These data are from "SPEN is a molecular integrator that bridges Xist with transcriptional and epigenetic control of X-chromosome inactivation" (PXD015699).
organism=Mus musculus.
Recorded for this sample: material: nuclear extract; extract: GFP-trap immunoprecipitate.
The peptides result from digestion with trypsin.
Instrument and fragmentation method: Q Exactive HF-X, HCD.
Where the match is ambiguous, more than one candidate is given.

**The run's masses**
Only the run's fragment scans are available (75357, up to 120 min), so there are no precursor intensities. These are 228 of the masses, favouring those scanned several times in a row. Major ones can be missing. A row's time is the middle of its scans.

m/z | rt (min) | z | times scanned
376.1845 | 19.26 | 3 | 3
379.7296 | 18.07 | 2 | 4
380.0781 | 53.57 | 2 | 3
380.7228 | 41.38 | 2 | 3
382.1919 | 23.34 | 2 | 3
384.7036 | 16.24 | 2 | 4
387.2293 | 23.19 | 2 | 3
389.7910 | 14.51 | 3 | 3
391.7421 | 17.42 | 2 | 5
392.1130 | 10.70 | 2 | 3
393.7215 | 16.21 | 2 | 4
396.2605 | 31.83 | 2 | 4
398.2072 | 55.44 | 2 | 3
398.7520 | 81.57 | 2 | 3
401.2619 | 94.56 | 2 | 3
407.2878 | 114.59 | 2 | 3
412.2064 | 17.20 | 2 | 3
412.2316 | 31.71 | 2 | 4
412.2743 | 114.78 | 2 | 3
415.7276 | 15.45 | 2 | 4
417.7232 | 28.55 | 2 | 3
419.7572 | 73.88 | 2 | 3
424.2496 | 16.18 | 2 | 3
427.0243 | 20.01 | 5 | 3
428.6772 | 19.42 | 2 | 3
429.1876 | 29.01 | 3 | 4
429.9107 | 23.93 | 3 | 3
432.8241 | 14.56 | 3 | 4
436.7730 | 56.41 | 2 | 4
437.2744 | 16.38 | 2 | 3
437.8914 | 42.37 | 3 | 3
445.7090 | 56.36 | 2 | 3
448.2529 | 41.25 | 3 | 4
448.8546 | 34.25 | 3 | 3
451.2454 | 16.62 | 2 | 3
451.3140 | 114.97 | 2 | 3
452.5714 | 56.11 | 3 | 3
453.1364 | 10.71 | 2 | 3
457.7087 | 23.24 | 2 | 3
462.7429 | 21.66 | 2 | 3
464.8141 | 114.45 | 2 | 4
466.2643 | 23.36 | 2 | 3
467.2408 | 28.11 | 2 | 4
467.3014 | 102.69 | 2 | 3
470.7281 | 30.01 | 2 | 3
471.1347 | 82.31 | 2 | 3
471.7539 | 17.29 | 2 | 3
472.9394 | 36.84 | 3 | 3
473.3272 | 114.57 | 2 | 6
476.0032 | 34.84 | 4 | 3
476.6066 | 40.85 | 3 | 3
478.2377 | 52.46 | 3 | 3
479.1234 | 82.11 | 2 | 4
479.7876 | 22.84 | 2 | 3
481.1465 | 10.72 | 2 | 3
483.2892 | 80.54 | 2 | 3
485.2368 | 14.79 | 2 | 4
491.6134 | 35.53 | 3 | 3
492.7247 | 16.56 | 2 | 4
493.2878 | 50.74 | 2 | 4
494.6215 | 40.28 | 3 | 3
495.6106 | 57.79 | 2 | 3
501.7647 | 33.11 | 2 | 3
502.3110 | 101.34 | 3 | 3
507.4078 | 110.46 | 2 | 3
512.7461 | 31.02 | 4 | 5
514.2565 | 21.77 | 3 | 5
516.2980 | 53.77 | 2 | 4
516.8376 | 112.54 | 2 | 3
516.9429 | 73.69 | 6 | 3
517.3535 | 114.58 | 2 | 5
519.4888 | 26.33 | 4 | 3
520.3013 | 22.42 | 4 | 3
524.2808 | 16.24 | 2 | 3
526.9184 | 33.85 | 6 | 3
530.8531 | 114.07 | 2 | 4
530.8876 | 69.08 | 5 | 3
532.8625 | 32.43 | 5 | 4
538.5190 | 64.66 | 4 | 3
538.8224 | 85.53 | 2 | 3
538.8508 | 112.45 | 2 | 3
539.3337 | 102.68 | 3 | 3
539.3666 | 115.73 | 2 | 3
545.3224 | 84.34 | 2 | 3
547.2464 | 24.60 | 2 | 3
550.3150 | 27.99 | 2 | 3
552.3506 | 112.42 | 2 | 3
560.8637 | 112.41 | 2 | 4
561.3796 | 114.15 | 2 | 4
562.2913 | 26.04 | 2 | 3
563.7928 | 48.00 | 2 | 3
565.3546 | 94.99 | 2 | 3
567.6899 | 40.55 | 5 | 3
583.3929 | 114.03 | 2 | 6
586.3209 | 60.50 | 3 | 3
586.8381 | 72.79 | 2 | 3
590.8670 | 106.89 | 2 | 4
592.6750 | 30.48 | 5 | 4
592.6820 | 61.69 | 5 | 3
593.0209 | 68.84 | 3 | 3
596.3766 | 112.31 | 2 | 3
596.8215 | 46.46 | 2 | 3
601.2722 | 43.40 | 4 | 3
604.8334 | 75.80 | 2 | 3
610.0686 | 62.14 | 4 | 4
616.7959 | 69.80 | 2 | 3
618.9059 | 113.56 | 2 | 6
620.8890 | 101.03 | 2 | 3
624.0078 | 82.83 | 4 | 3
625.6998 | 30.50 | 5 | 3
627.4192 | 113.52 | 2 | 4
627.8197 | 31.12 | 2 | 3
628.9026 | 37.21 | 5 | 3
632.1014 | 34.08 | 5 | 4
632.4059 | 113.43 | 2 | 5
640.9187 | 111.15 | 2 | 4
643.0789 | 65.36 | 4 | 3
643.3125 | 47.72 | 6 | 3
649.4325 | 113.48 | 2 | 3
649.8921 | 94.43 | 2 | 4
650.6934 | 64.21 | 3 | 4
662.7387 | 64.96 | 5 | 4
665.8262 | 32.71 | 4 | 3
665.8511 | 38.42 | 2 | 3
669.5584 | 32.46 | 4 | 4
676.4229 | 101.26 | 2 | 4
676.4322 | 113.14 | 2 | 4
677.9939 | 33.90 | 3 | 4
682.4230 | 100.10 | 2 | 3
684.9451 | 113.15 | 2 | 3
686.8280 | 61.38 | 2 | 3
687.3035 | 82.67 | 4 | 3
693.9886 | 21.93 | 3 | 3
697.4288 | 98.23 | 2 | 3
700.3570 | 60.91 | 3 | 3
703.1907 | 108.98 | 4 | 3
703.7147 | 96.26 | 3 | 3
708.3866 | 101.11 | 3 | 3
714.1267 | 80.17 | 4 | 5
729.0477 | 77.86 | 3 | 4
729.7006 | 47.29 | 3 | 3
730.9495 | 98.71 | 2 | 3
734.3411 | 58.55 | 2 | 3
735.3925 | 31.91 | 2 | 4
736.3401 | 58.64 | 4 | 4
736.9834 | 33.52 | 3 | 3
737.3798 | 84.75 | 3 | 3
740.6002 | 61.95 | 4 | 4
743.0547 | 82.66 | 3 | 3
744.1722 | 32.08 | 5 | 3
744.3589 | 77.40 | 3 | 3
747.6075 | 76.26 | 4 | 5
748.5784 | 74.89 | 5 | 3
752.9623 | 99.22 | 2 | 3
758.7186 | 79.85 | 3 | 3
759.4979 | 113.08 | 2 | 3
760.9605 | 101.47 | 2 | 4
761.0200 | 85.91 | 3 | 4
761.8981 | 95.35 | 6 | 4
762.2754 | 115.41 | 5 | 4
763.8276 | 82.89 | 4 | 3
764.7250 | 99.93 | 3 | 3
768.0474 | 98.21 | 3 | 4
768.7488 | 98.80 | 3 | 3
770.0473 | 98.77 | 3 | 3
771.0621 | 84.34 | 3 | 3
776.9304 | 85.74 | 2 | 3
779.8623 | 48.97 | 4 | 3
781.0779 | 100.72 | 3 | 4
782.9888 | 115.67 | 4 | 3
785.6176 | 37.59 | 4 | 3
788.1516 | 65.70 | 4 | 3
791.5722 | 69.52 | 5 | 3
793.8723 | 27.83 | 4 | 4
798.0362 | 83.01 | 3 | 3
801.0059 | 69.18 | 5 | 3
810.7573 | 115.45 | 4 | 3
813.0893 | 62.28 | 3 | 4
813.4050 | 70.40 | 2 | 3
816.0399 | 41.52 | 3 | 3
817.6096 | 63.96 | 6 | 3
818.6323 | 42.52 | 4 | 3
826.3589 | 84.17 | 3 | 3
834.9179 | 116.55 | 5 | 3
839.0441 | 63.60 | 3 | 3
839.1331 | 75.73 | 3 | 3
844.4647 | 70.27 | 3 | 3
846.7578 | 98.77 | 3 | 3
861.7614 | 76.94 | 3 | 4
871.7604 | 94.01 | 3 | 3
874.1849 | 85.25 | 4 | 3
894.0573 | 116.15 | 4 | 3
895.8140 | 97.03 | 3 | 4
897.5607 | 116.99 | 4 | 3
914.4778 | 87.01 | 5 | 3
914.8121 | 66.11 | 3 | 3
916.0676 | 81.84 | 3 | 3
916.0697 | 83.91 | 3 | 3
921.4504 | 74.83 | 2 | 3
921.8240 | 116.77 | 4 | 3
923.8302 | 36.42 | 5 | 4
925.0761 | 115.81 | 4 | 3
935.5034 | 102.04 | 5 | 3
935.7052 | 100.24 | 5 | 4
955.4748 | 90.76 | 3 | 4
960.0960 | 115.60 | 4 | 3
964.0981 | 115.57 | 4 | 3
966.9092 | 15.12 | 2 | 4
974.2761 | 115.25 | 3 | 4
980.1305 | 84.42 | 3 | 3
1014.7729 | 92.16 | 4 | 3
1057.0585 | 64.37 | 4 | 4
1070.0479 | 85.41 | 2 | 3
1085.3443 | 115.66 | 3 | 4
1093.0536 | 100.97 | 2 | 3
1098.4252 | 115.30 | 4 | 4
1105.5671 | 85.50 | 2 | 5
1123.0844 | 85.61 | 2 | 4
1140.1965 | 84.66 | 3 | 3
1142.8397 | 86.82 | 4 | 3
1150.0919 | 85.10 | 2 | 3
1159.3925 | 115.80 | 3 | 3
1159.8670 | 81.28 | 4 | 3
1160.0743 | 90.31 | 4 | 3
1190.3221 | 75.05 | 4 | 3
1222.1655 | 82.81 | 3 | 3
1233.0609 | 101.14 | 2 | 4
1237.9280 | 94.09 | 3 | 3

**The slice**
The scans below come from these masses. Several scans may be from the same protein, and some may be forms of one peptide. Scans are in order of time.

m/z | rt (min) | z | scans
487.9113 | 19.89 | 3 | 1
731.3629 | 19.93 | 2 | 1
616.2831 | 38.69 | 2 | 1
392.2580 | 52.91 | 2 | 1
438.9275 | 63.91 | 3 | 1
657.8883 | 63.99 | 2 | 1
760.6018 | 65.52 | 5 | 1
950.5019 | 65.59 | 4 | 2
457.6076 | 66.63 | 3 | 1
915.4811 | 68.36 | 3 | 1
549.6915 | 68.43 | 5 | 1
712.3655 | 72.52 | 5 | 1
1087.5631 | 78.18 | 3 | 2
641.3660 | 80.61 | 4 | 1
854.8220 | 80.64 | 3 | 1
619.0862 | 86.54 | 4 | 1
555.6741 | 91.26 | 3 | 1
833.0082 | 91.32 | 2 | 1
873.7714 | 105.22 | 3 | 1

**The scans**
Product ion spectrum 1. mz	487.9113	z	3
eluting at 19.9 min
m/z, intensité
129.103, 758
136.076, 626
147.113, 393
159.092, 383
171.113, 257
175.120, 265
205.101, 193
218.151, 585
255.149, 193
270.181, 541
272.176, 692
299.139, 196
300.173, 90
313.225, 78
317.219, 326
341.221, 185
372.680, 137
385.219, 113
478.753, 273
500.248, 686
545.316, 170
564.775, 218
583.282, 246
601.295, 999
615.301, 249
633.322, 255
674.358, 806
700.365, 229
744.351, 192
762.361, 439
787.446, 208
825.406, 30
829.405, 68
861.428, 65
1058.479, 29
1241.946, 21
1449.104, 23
Proposed peptides:
1. RLDDTVENDKEK - 99%
Labelled peaks: [(129.103, "y1-18"), (147.113, "y1"), (372.680, "y6-18^2+"), (385.219, "b3"), (500.248, "b4"), (583.282, "b5-18"), (601.295, "b5"), (633.322, "y5"), (700.365, "b6"), (744.351, "y6-18"), (762.361, "y6"), (829.405, "b7"), (861.428, "y7"), (1058.479, "b9")]

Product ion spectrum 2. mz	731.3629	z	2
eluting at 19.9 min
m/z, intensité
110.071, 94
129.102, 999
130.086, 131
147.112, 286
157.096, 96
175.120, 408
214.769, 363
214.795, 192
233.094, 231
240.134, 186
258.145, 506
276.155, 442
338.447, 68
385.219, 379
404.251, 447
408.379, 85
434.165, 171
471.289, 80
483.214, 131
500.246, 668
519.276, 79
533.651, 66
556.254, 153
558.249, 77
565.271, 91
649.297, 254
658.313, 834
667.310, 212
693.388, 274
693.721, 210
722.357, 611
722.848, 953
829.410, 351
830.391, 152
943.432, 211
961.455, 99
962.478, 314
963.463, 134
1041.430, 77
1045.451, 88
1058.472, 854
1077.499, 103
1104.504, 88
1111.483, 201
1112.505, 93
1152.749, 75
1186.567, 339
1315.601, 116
Same neutral mass as scan 1, in a different charge state and at about the same time. The peaks in common include scan 1's b3, b4, b7, b9 and y1.
Proposed peptides:
1. RLDDTVENDKEK - 99%
Labelled peaks: [(129.102, "y1-18"), (130.086, "y1-17"), (147.112, "y1"), (258.145, "y2-18"), (276.155, "y2"), (385.219, "b3"), (404.251, "y3"), (483.214, "b4-17"), (500.246, "b4"), (519.276, "y4"), (649.297, "b11-18^2+"), (658.313, "b11^2+"), (722.357, "p-18^2+"), (722.848, "p-17^2+"), (829.410, "b7"), (962.478, "y8"), (1058.472, "b9"), (1077.499, "y9"), (1186.567, "b10"), (1315.601, "b11")]

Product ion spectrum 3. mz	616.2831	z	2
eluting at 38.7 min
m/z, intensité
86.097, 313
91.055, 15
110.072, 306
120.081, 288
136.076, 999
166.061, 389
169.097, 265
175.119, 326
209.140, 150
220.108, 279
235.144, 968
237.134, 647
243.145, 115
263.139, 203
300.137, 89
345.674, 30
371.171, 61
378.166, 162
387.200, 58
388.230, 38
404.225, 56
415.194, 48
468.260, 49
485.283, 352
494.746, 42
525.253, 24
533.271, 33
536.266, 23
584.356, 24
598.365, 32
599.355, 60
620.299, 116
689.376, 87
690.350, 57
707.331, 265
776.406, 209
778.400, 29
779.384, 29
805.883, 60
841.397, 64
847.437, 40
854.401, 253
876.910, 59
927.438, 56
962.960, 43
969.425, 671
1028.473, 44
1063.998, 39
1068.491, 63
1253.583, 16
Proposed peptides:
1. YVDFSSETQR - 99%
Labelled peaks: [(120.081, "imm. F"), (136.076, "imm. Y"), (175.119, "y1"), (235.144, "a2"), (263.139, "b2"), (378.166, "b3"), (387.200, "y3-17"), (404.225, "y3"), (533.271, "y4"), (620.299, "y5"), (707.331, "y6"), (854.401, "y7"), (969.425, "y8"), (1068.491, "y9")]

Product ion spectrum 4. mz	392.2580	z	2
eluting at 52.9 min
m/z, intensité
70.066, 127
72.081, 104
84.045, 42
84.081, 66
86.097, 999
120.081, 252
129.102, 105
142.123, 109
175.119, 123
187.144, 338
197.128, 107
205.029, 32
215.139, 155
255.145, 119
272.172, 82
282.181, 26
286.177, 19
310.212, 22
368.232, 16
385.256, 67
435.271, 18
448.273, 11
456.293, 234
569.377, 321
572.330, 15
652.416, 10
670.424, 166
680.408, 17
Proposed peptides:
1. ITLALPR - 98%
Labelled peaks: [(70.066, "imm. P"), (86.097, "imm. L/I"), (175.119, "y1"), (187.144, "a2"), (197.128, "b2-18"), (215.139, "b2"), (255.145, "y2-17"), (272.172, "y2"), (282.181, "internal ALP"), (286.177, "internal TLA"), (310.212, "b3-18"), (368.232, "y3-17"), (385.256, "y3"), (456.293, "y4"), (569.377, "y5"), (652.416, "y6-18"), (670.424, "y6")]

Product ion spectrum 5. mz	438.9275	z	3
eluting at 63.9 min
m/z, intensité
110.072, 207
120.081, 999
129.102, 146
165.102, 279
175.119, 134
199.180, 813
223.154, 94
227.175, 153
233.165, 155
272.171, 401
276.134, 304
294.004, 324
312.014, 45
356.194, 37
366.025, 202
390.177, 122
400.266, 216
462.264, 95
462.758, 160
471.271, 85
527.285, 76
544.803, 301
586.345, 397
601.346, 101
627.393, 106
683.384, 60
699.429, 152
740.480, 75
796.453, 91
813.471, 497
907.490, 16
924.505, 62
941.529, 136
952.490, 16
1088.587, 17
Proposed peptides:
1. LLFQNLWKPR - 99%
Labelled peaks: [(120.081, "imm. F"), (175.119, "y1"), (199.180, "a2"), (227.175, "b2"), (272.171, "y2"), (276.134, "internal FQ"), (356.194, "internal QNL"), (390.177, "internal FQN"), (400.266, "y3"), (462.758, "y7-17^2+"), (471.271, "y7^2+"), (544.803, "y8^2+"), (586.345, "y4"), (601.346, "y9^2+"), (699.429, "y5"), (813.471, "y6"), (924.505, "y7-17"), (941.529, "y7")]

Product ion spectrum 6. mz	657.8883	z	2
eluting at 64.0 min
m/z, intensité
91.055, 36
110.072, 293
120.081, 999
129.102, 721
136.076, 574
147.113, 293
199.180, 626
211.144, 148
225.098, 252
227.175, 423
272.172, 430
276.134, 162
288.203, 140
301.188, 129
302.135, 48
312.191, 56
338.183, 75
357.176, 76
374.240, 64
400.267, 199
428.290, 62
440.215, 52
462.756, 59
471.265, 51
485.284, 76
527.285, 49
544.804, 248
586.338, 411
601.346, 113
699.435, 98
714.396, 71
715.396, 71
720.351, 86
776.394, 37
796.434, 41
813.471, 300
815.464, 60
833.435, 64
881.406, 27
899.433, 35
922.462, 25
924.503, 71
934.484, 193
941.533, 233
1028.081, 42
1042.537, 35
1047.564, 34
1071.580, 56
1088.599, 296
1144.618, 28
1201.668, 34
Same neutral mass as scan 5, at another charge and at about the same time. Shared peaks include scan 5's y3, y4, y5, y6, y7, y7^2+, y8^2+ and y9^2+.
Proposed peptides:
1. LLFQNLWKPR - 99%
Labelled peaks: [(120.081, "imm. F"), (199.180, "a2"), (227.175, "b2"), (272.172, "y2"), (276.134, "internal FQ"), (374.240, "b3"), (400.267, "y3"), (462.756, "y7-17^2+"), (471.265, "y7^2+"), (544.804, "y8^2+"), (586.338, "y4"), (601.346, "y9^2+"), (699.435, "y5"), (796.434, "y6-17"), (813.471, "y6"), (924.503, "y7-17"), (941.533, "y7"), (1071.580, "y8-17"), (1088.599, "y8"), (1201.668, "y9")]

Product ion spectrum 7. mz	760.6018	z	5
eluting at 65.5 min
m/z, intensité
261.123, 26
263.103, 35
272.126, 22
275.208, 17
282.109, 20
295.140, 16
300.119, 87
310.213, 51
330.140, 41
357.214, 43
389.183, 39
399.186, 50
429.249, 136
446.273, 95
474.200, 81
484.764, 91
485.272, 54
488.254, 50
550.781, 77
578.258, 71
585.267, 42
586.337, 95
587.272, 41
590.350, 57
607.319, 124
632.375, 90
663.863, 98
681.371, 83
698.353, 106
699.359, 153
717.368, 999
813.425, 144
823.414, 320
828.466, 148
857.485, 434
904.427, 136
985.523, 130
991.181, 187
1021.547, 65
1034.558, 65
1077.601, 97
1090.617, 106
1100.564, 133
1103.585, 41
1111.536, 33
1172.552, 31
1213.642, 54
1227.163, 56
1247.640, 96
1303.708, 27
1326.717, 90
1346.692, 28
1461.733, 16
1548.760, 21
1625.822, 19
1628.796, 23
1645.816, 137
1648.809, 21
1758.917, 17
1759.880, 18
Proposed peptides:
1. IKDMLNIPSSASHSLHPVLLPSDVFDQPQSVGNKK - 90%
Labelled peaks: [(263.103, "internal FD"), (272.126, "internal PSS"), (275.208, "y2"), (282.109, "internal PSD-18"), (300.119, "internal PSD"), (310.213, "internal PVL"), (357.214, "b3"), (399.186, "internal PSDV"), (429.249, "y8^2+"), (446.273, "y4"), (474.200, "internal DMLN"), (484.764, "y9-17^2+"), (488.254, "b4"), (632.375, "y6"), (698.353, "b6-17"), (823.414, "y15^2+"), (828.466, "b7"), (857.485, "y8"), (991.181, "y28^3+"), (1034.558, "y19^2+"), (1077.601, "b20^2+"), (1100.564, "y10"), (1247.640, "y11"), (1461.733, "y13"), (1548.760, "y14"), (1628.796, "y15-17"), (1645.816, "y15"), (1758.917, "y16")]

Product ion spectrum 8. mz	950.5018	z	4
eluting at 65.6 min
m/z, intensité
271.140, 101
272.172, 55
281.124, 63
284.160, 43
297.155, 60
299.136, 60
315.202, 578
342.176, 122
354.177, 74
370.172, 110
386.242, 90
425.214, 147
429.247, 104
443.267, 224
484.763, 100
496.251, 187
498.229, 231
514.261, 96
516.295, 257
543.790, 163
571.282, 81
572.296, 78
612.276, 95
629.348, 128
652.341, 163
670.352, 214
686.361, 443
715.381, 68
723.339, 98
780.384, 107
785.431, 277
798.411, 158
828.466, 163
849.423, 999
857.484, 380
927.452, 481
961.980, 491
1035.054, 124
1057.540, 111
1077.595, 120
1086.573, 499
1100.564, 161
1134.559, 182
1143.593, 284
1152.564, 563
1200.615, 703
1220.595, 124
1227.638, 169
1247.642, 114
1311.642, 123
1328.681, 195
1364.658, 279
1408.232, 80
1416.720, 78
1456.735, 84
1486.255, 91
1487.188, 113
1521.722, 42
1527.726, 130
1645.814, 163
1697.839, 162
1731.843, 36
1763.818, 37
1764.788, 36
Same neutral mass as scan 7, in a different charge state and at about the same time. The peaks in common include that scan's b7, b20^2+, y8, y8^2+, y10, y11 and y15.
Proposed peptides:
1. IKDMLNIPSSASHSLHPVLLPSDVFDQPQSVGNKK - 60%
Labelled peaks: [(429.247, "y8^2+"), (484.763, "y9-17^2+"), (715.381, "b6"), (828.466, "b7"), (857.484, "y8"), (1077.595, "b20^2+"), (1100.564, "y10"), (1247.642, "y11"), (1328.681, "y12-18"), (1486.255, "y28^2+"), (1645.814, "y15")]

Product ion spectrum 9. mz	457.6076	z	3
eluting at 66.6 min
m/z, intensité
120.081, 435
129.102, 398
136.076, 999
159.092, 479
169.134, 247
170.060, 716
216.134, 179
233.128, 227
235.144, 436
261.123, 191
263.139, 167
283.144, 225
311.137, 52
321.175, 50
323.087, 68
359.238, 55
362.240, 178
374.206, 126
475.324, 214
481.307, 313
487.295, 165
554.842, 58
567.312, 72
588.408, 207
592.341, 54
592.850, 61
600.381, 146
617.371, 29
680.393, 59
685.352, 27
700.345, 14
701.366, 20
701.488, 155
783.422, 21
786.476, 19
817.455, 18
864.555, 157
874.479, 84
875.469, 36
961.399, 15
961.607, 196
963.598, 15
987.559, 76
Proposed peptides:
1. VYFPYLLISKK - 99%
Labelled peaks: [(120.081, "imm. F"), (129.102, "y1-18"), (136.076, "imm. Y"), (216.134, "internal SK"), (233.128, "internal PY-28"), (235.144, "a2"), (261.123, "internal PY"), (263.139, "b2"), (283.144, "internal YF-28"), (311.137, "internal YF"), (362.240, "y3"), (374.206, "internal PYL"), (475.324, "y4"), (481.307, "y8^2+"), (487.295, "internal PYLL"), (554.842, "y9^2+"), (588.408, "y5"), (701.488, "y6"), (864.555, "y7"), (961.607, "y8")]
Likely interfering peptide: WPVLGHLVFSSK (3+), giving y3 321.175, y5 567.312, y6 680.393, y7 817.455, y8 874.479, y9 987.559

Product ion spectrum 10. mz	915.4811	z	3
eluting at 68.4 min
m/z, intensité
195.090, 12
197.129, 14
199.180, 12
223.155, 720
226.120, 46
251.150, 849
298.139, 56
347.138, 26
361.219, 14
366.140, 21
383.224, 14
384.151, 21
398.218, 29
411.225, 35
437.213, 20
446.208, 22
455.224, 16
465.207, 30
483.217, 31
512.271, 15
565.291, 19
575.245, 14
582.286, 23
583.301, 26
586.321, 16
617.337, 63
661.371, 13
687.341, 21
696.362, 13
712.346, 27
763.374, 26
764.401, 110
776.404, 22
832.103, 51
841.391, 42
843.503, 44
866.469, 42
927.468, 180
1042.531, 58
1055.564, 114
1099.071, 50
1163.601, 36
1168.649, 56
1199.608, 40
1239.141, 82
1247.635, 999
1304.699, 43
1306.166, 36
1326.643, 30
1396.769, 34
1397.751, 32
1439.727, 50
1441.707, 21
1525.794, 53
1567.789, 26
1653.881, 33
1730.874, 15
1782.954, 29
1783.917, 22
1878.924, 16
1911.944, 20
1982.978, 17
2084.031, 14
Proposed peptides:
1. HLPAELTAEEKEDLLKYFGAQSVR - 99%
Labelled peaks: [(223.155, "a2"), (251.150, "b2"), (298.139, "internal PAE"), (361.219, "y3"), (411.225, "internal LPAE"), (455.224, "y8-18^2+"), (512.271, "internal PAELT"), (617.337, "y6"), (661.371, "b6"), (764.401, "y7"), (832.103, "y22^3+"), (927.468, "y8"), (1042.531, "y18^2+"), (1055.564, "y9"), (1099.071, "y19^2+"), (1163.601, "y20^2+"), (1168.649, "y10"), (1239.141, "y22-17^2+"), (1247.635, "y22^2+"), (1396.769, "y12"), (1525.794, "y13"), (1653.881, "y14"), (1782.954, "y15"), (1911.944, "y16"), (2084.031, "y18")]

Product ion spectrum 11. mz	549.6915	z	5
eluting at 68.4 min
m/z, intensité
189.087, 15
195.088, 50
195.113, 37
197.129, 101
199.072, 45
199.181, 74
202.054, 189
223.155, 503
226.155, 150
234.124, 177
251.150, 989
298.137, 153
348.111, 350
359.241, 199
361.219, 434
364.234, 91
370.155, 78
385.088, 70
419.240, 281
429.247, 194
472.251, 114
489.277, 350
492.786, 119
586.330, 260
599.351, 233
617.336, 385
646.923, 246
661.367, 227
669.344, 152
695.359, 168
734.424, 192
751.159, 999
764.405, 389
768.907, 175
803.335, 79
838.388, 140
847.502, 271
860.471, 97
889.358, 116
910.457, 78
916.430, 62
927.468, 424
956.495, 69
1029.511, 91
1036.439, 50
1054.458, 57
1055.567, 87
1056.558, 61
Same neutral mass as scan 10, at another charge and at about the same time. Shared peaks include that scan's b2, b6, y3, y6, y7, y8 and y9.
Proposed peptides:
1. HLPAELTAEEKEDLLKYFGAQSVR - 90%
Labelled peaks: [(223.155, "a2"), (251.150, "b2"), (298.137, "internal PAE"), (361.219, "y3"), (419.240, "b4"), (472.251, "y4-17"), (489.277, "y4"), (617.336, "y6"), (661.367, "b6"), (695.359, "y18^3+"), (764.405, "y7"), (927.468, "y8"), (956.495, "y16^2+"), (1055.567, "y9")]

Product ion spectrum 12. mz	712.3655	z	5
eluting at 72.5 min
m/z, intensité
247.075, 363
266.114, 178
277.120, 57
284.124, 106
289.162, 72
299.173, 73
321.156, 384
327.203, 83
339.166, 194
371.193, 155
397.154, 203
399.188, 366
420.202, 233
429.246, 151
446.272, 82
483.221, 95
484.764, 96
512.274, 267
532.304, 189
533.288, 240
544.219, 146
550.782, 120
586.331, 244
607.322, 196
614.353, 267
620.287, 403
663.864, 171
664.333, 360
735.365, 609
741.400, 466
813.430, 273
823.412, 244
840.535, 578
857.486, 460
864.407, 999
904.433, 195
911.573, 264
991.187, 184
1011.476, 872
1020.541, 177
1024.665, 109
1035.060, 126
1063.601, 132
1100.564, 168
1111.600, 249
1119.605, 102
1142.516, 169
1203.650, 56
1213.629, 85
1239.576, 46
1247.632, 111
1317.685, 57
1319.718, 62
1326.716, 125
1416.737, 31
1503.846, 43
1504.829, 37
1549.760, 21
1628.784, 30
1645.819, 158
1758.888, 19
Against scan 7, this peptide measures about 241.18 Da lighter. Recurring here: scan 7's y8, y8^2+, y10, y11, y15, y15^2+, y16 and y28^3+. Shifted by that mass: scan 7's b4 to 247.075 (b2 here).
Proposed peptides:
1. DMLNIPSSASHSLHPVLLPSDVFDQPQSVGNKK - 90%
Labelled peaks: [(247.075, "b2"), (429.246, "y8^2+"), (446.272, "y4"), (484.764, "y9-17^2+"), (550.782, "y10^2+"), (823.412, "y15^2+"), (857.486, "y8"), (991.187, "y28^3+"), (1100.564, "y10"), (1247.632, "y11"), (1628.784, "y15-17"), (1645.819, "y15"), (1758.888, "y16")]
Likely interfering peptide: EGPMFEAMIMNR (2+), giving b3 284.124, y2 289.162, y3 420.202, y4 533.288, y6 735.365, y7 864.407, y8 1011.476, y9 1142.516, y10 1239.576

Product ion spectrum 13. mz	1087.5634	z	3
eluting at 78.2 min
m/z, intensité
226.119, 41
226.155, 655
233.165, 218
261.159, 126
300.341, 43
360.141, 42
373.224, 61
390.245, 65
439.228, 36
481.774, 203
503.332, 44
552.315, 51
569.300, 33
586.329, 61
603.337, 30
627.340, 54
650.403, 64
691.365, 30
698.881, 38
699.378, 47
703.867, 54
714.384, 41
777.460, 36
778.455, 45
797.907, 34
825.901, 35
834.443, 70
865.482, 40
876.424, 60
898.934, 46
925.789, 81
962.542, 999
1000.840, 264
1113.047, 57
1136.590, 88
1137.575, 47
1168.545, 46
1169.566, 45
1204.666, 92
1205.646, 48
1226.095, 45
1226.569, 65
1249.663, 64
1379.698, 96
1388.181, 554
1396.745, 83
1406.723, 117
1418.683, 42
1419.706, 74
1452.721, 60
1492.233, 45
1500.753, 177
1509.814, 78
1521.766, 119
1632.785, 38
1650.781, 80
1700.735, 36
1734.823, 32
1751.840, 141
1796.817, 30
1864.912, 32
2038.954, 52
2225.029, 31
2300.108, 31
Proposed peptides:
1. IFPKPNLNITEEITEDSDEIPSQFISRK - 99%
Labelled peaks: [(226.155, "internal PK"), (233.165, "a2"), (261.159, "b2"), (360.141, "internal TEE"), (373.224, "y3-17"), (390.245, "y3"), (439.228, "internal PNLN"), (481.774, "y8^2+"), (503.332, "y4"), (552.315, "internal PNLNI"), (650.403, "y5"), (698.881, "b12^2+"), (699.378, "b12^2+ 13C"), (703.867, "y12^2+"), (778.455, "y6"), (825.901, "y14^2+"), (865.482, "y7"), (876.424, "y15^2+"), (962.542, "y8"), (1000.840, "y26^3+"), (1204.666, "y10"), (1226.095, "y21^2+"), (1388.181, "y24^2+"), (1396.745, "b12"), (1406.723, "y12"), (1492.233, "y26-17^2+"), (1500.753, "y26^2+"), (1509.814, "b13"), (1521.766, "y13"), (1632.785, "y14-18"), (1650.781, "y14"), (1734.823, "y15-17"), (1751.840, "y15"), (1864.912, "y16")]

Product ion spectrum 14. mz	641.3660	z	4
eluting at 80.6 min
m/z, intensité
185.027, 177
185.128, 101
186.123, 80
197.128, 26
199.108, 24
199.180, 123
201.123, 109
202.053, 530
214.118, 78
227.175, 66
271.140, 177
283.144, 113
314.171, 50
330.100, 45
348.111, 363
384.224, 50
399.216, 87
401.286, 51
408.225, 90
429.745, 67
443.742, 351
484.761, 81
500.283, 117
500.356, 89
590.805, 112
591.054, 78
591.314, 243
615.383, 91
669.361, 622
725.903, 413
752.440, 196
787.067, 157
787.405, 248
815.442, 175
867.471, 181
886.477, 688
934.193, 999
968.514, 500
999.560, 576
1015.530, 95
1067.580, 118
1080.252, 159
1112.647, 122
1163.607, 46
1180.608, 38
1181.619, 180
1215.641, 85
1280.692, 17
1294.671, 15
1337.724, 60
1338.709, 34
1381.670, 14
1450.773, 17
Proposed peptides:
1. FREIPTAALILGVNVTDHDVILR - 99%
Labelled peaks: [(185.128, "internal AL"), (186.123, "internal VN-28"), (199.108, "internal PT"), (199.180, "internal LI-28"), (201.123, "internal VT"), (214.118, "internal VN"), (227.175, "internal LI"), (271.140, "internal GVN"), (384.224, "internal LGVN"), (399.216, "b7-18^2+"), (401.286, "y3"), (408.225, "b7^2+"), (443.742, "b8^2+"), (484.761, "y8^2+"), (500.283, "b9^2+"), (500.356, "y4"), (591.314, "y10^2+"), (615.383, "y5"), (669.361, "y12^2+"), (725.903, "y13^2+"), (752.440, "y6"), (815.442, "b7"), (867.471, "y7"), (886.477, "b8"), (968.514, "y8"), (999.560, "b9"), (1067.580, "y9"), (1112.647, "b10"), (1163.607, "y10-18"), (1181.619, "y10"), (1280.692, "y11"), (1337.724, "y12")]

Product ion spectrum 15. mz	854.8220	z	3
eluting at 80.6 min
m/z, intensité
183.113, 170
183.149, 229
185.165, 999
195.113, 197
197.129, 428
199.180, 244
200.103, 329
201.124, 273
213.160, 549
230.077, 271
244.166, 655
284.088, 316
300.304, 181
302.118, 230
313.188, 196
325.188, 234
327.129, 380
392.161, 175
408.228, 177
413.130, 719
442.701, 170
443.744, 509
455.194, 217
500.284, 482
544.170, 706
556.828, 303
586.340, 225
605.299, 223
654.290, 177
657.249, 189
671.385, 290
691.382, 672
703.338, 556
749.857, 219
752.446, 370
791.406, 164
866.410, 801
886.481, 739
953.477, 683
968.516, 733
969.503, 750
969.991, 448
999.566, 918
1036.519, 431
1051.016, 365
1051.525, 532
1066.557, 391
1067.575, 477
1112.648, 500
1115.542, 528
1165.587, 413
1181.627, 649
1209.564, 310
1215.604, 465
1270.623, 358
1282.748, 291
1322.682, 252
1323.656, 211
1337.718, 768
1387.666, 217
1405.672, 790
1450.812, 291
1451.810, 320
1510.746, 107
Same neutral mass as scan 14, in a different charge state and at about the same time. The peaks in common include scan 14's b9, b9^2+, b10, y6, y8, y9, y10 and y12.
Proposed peptides:
1. FREIPTAALILGVNVTDHDVILR - 90%
Labelled peaks: [(313.188, "internal VNV"), (408.228, "b7^2+"), (443.744, "b8^2+"), (500.284, "b9^2+"), (556.828, "b10^2+"), (752.446, "y6"), (886.481, "b8"), (968.516, "y8"), (999.566, "b9"), (1067.575, "y9"), (1112.648, "b10"), (1181.627, "y10"), (1282.748, "b12"), (1337.718, "y12"), (1450.812, "y13"), (1451.810, "y13 13C")]

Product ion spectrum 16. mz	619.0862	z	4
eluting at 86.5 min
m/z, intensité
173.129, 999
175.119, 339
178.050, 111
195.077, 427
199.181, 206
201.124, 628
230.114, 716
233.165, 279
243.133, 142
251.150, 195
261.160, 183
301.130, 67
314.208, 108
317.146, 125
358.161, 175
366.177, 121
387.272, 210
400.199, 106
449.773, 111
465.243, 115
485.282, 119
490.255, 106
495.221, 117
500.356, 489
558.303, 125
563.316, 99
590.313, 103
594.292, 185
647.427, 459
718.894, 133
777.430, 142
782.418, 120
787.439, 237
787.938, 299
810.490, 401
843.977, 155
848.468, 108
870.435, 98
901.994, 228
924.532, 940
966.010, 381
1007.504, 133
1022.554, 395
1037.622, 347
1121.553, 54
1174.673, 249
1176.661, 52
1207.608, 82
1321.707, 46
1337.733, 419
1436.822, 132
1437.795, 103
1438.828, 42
Proposed peptides:
1. TQSLLEDLHVYHINYFLVLR - 99%
Labelled peaks: [(173.129, "internal SL-28"), (175.119, "y1"), (201.124, "internal SL"), (230.114, "b2"), (233.165, "internal FL-28"), (243.133, "internal LE"), (251.150, "internal LH"), (261.160, "internal FL"), (301.130, "internal YH"), (314.208, "internal SLL"), (317.146, "b3"), (358.161, "internal LED"), (366.177, "internal DLH"), (387.272, "y3"), (400.199, "internal HVY"), (465.243, "internal DLHV"), (495.221, "internal EDLH"), (500.356, "y4"), (647.427, "y5"), (787.439, "y12^2+"), (787.938, "y12^2+ 13C"), (810.490, "y6"), (843.977, "y13^2+"), (924.532, "y7"), (966.010, "y15^2+"), (1022.554, "y16^2+"), (1037.622, "y8"), (1174.673, "y9"), (1337.733, "y10"), (1436.822, "y11")]

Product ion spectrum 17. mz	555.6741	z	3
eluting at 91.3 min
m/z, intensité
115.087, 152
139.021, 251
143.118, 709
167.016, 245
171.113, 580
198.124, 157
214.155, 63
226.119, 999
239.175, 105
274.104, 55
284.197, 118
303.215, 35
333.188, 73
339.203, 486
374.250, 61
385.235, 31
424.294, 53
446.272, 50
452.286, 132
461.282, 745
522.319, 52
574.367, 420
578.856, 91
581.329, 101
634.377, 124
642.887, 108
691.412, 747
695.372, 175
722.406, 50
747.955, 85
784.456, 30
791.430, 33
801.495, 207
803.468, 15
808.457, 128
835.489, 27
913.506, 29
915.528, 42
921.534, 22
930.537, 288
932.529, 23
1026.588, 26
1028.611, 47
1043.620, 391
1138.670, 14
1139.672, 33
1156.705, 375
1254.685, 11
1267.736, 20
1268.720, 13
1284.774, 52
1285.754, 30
Proposed peptides:
1. GLLPQILENLLSARK - 99%
Labelled peaks: [(143.118, "a2"), (171.113, "b2"), (198.124, "internal PQ-28"), (226.119, "internal PQ"), (284.197, "b3"), (303.215, "y2"), (339.203, "internal LPQ"), (374.250, "y3"), (452.286, "internal LLPQ"), (461.282, "y4"), (522.319, "y9^2+"), (574.367, "y5"), (578.856, "y10^2+"), (581.329, "internal PQILE"), (634.377, "y11-17^2+"), (642.887, "y11^2+"), (691.412, "y12^2+"), (695.372, "internal PQILEN"), (747.955, "y13^2+"), (801.495, "y7"), (913.506, "y8-17"), (930.537, "y8"), (1026.588, "y9-17"), (1043.620, "y9"), (1139.672, "y10-17"), (1156.705, "y10"), (1267.736, "y11-17"), (1284.774, "y11")]

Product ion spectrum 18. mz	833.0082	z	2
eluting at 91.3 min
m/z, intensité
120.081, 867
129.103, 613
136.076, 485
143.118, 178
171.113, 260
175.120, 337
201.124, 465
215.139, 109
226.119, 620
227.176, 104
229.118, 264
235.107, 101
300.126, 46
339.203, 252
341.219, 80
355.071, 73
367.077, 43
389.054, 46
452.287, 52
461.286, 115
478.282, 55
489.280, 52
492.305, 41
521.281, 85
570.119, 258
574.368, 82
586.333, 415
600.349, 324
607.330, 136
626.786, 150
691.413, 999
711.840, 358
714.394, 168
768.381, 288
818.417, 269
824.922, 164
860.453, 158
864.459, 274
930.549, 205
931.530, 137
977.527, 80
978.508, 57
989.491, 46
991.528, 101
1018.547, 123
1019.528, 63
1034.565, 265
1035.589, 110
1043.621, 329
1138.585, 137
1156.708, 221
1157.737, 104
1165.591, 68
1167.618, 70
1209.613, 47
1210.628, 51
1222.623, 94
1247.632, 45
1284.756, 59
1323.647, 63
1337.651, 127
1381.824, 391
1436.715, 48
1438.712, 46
The same neutral mass as scan 17, at another charge and at about the same time. Shared peaks include scan 17's b2, y4, y5, y8, y9, y10, y11 and y12^2+.
Proposed peptides:
1. GLLPQILENLLSARK - 99%
Labelled peaks: [(129.103, "y1-18"), (143.118, "a2"), (171.113, "b2"), (339.203, "internal LPQ"), (341.219, "internal NLL"), (452.287, "internal LLPQ"), (461.286, "y4"), (574.368, "y5"), (691.413, "y12^2+"), (930.549, "y8"), (1043.621, "y9"), (1156.708, "y10"), (1284.756, "y11"), (1381.824, "y12")]
Likely interfering peptide: DIVDGMGITGVEGVFR (2+), giving y1 175.120, b2 229.118, y4 478.282, y8 864.459, y10 1034.565, y12 1222.623, y13 1337.651, y14 1436.715

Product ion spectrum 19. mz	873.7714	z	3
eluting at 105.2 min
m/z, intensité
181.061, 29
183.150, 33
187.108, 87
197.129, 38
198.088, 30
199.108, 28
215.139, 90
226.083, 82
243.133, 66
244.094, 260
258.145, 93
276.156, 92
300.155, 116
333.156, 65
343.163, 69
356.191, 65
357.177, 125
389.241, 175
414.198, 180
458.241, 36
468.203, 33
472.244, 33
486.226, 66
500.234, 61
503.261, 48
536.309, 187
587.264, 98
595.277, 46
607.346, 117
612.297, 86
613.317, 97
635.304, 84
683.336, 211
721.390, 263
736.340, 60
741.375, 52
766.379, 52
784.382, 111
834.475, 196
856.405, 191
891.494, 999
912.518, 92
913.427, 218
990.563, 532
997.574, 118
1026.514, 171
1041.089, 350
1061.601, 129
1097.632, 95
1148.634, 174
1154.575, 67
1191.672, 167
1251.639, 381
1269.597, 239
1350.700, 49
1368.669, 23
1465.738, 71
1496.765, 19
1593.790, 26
Proposed peptides:
1. AVENPTATEIQDVCSAVGLNAFLEK - 99%
Labelled peaks: [(199.108, "internal PT"), (215.139, "internal EI-28"), (226.083, "internal EN-18"), (243.133, "internal EI"), (244.094, "internal EN"), (258.145, "y2-18"), (276.156, "y2"), (300.155, "b3"), (333.156, "internal NAF"), (343.163, "internal VEN"), (356.191, "internal GLNA"), (357.177, "internal IQD"), (389.241, "y3"), (414.198, "b4"), (472.244, "internal TEIQ"), (500.234, "internal PTATE"), (536.309, "y4"), (595.277, "b6-17"), (607.346, "y5"), (612.297, "b6"), (613.317, "internal PTATEI"), (683.336, "b7"), (721.390, "y6"), (766.379, "b8-18"), (784.382, "b8"), (834.475, "y7"), (891.494, "y8"), (913.427, "b9"), (990.563, "y9"), (1026.514, "b10"), (1061.601, "y10"), (1148.634, "y11"), (1154.575, "b11"), (1251.639, "y12"), (1269.597, "b12"), (1350.700, "y13"), (1368.669, "b13"), (1465.738, "y14"), (1593.790, "y15")]

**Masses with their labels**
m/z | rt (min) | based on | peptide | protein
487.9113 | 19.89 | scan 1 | RLDDTVENDKEK | Rnpc3
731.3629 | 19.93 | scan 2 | RLDDTVENDKEK | Rnpc3
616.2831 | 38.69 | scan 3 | YVDFSSETQR | Rnpc3
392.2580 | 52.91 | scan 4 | ITLALPR | Pold1 (or a close relative)
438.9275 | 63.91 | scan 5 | LLFQNLWKPR | Eif4e2
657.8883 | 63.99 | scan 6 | LLFQNLWKPR | Eif4e2
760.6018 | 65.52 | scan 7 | IKDMLNIPSSASHSLHPVLLPSDVFDQPQSVGNKK | Rnpc3
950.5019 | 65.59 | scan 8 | IKDMLNIPSSASHSLHPVLLPSDVFDQPQSVGNKK (uncertain) | Rnpc3, if the peptide is right
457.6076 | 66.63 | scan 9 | VYFPYLLISKK | Pold1
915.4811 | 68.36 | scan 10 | HLPAELTAEEKEDLLKYFGAQSVR | Rnpc3
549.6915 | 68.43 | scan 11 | HLPAELTAEEKEDLLKYFGAQSVR | Rnpc3
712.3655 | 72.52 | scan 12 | DMLNIPSSASHSLHPVLLPSDVFDQPQSVGNKK | Rnpc3
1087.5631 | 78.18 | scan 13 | IFPKPNLNITEEITEDSDEIPSQFISRK | Rnpc3
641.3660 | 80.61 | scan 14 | FREIPTAALILGVNVTDHDVILR | Orc3
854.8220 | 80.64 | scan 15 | FREIPTAALILGVNVTDHDVILR | Orc3
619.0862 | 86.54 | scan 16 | TQSLLEDLHVYHINYFLVLR | Orc3
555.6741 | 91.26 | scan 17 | GLLPQILENLLSARK | Pold1
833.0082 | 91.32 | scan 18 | GLLPQILENLLSARK | Pold1
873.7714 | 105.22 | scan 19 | AVENPTATEIQDVCSAVGLNAFLEK | Srp19

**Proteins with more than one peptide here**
- Scans 1, 2, 3, 7, 10, 11, 12 and 13: 6 peptides of RNA-binding region-containing protein 3 (Rnpc3, Q3UZ01). These scans cover residues 33-56, 120-131, 285-319, 363-390 and 441-450 of its 514 residues. Scan 8 may belong here too.
- Scans 4, 9, 17 and 18: 3 peptides of DNA polymerase delta catalytic subunit (Pold1, P52431). These scans cover residues 210-216, 652-666 and 795-805 of its 1105 residues. 1 of the peptides could also come from a close relative.
- Scans 14, 15 and 16: 2 peptides of Origin recognition complex subunit 3 (Orc3, Q9JK30). These scans cover residues 104-126 and 404-423 of its 715 residues.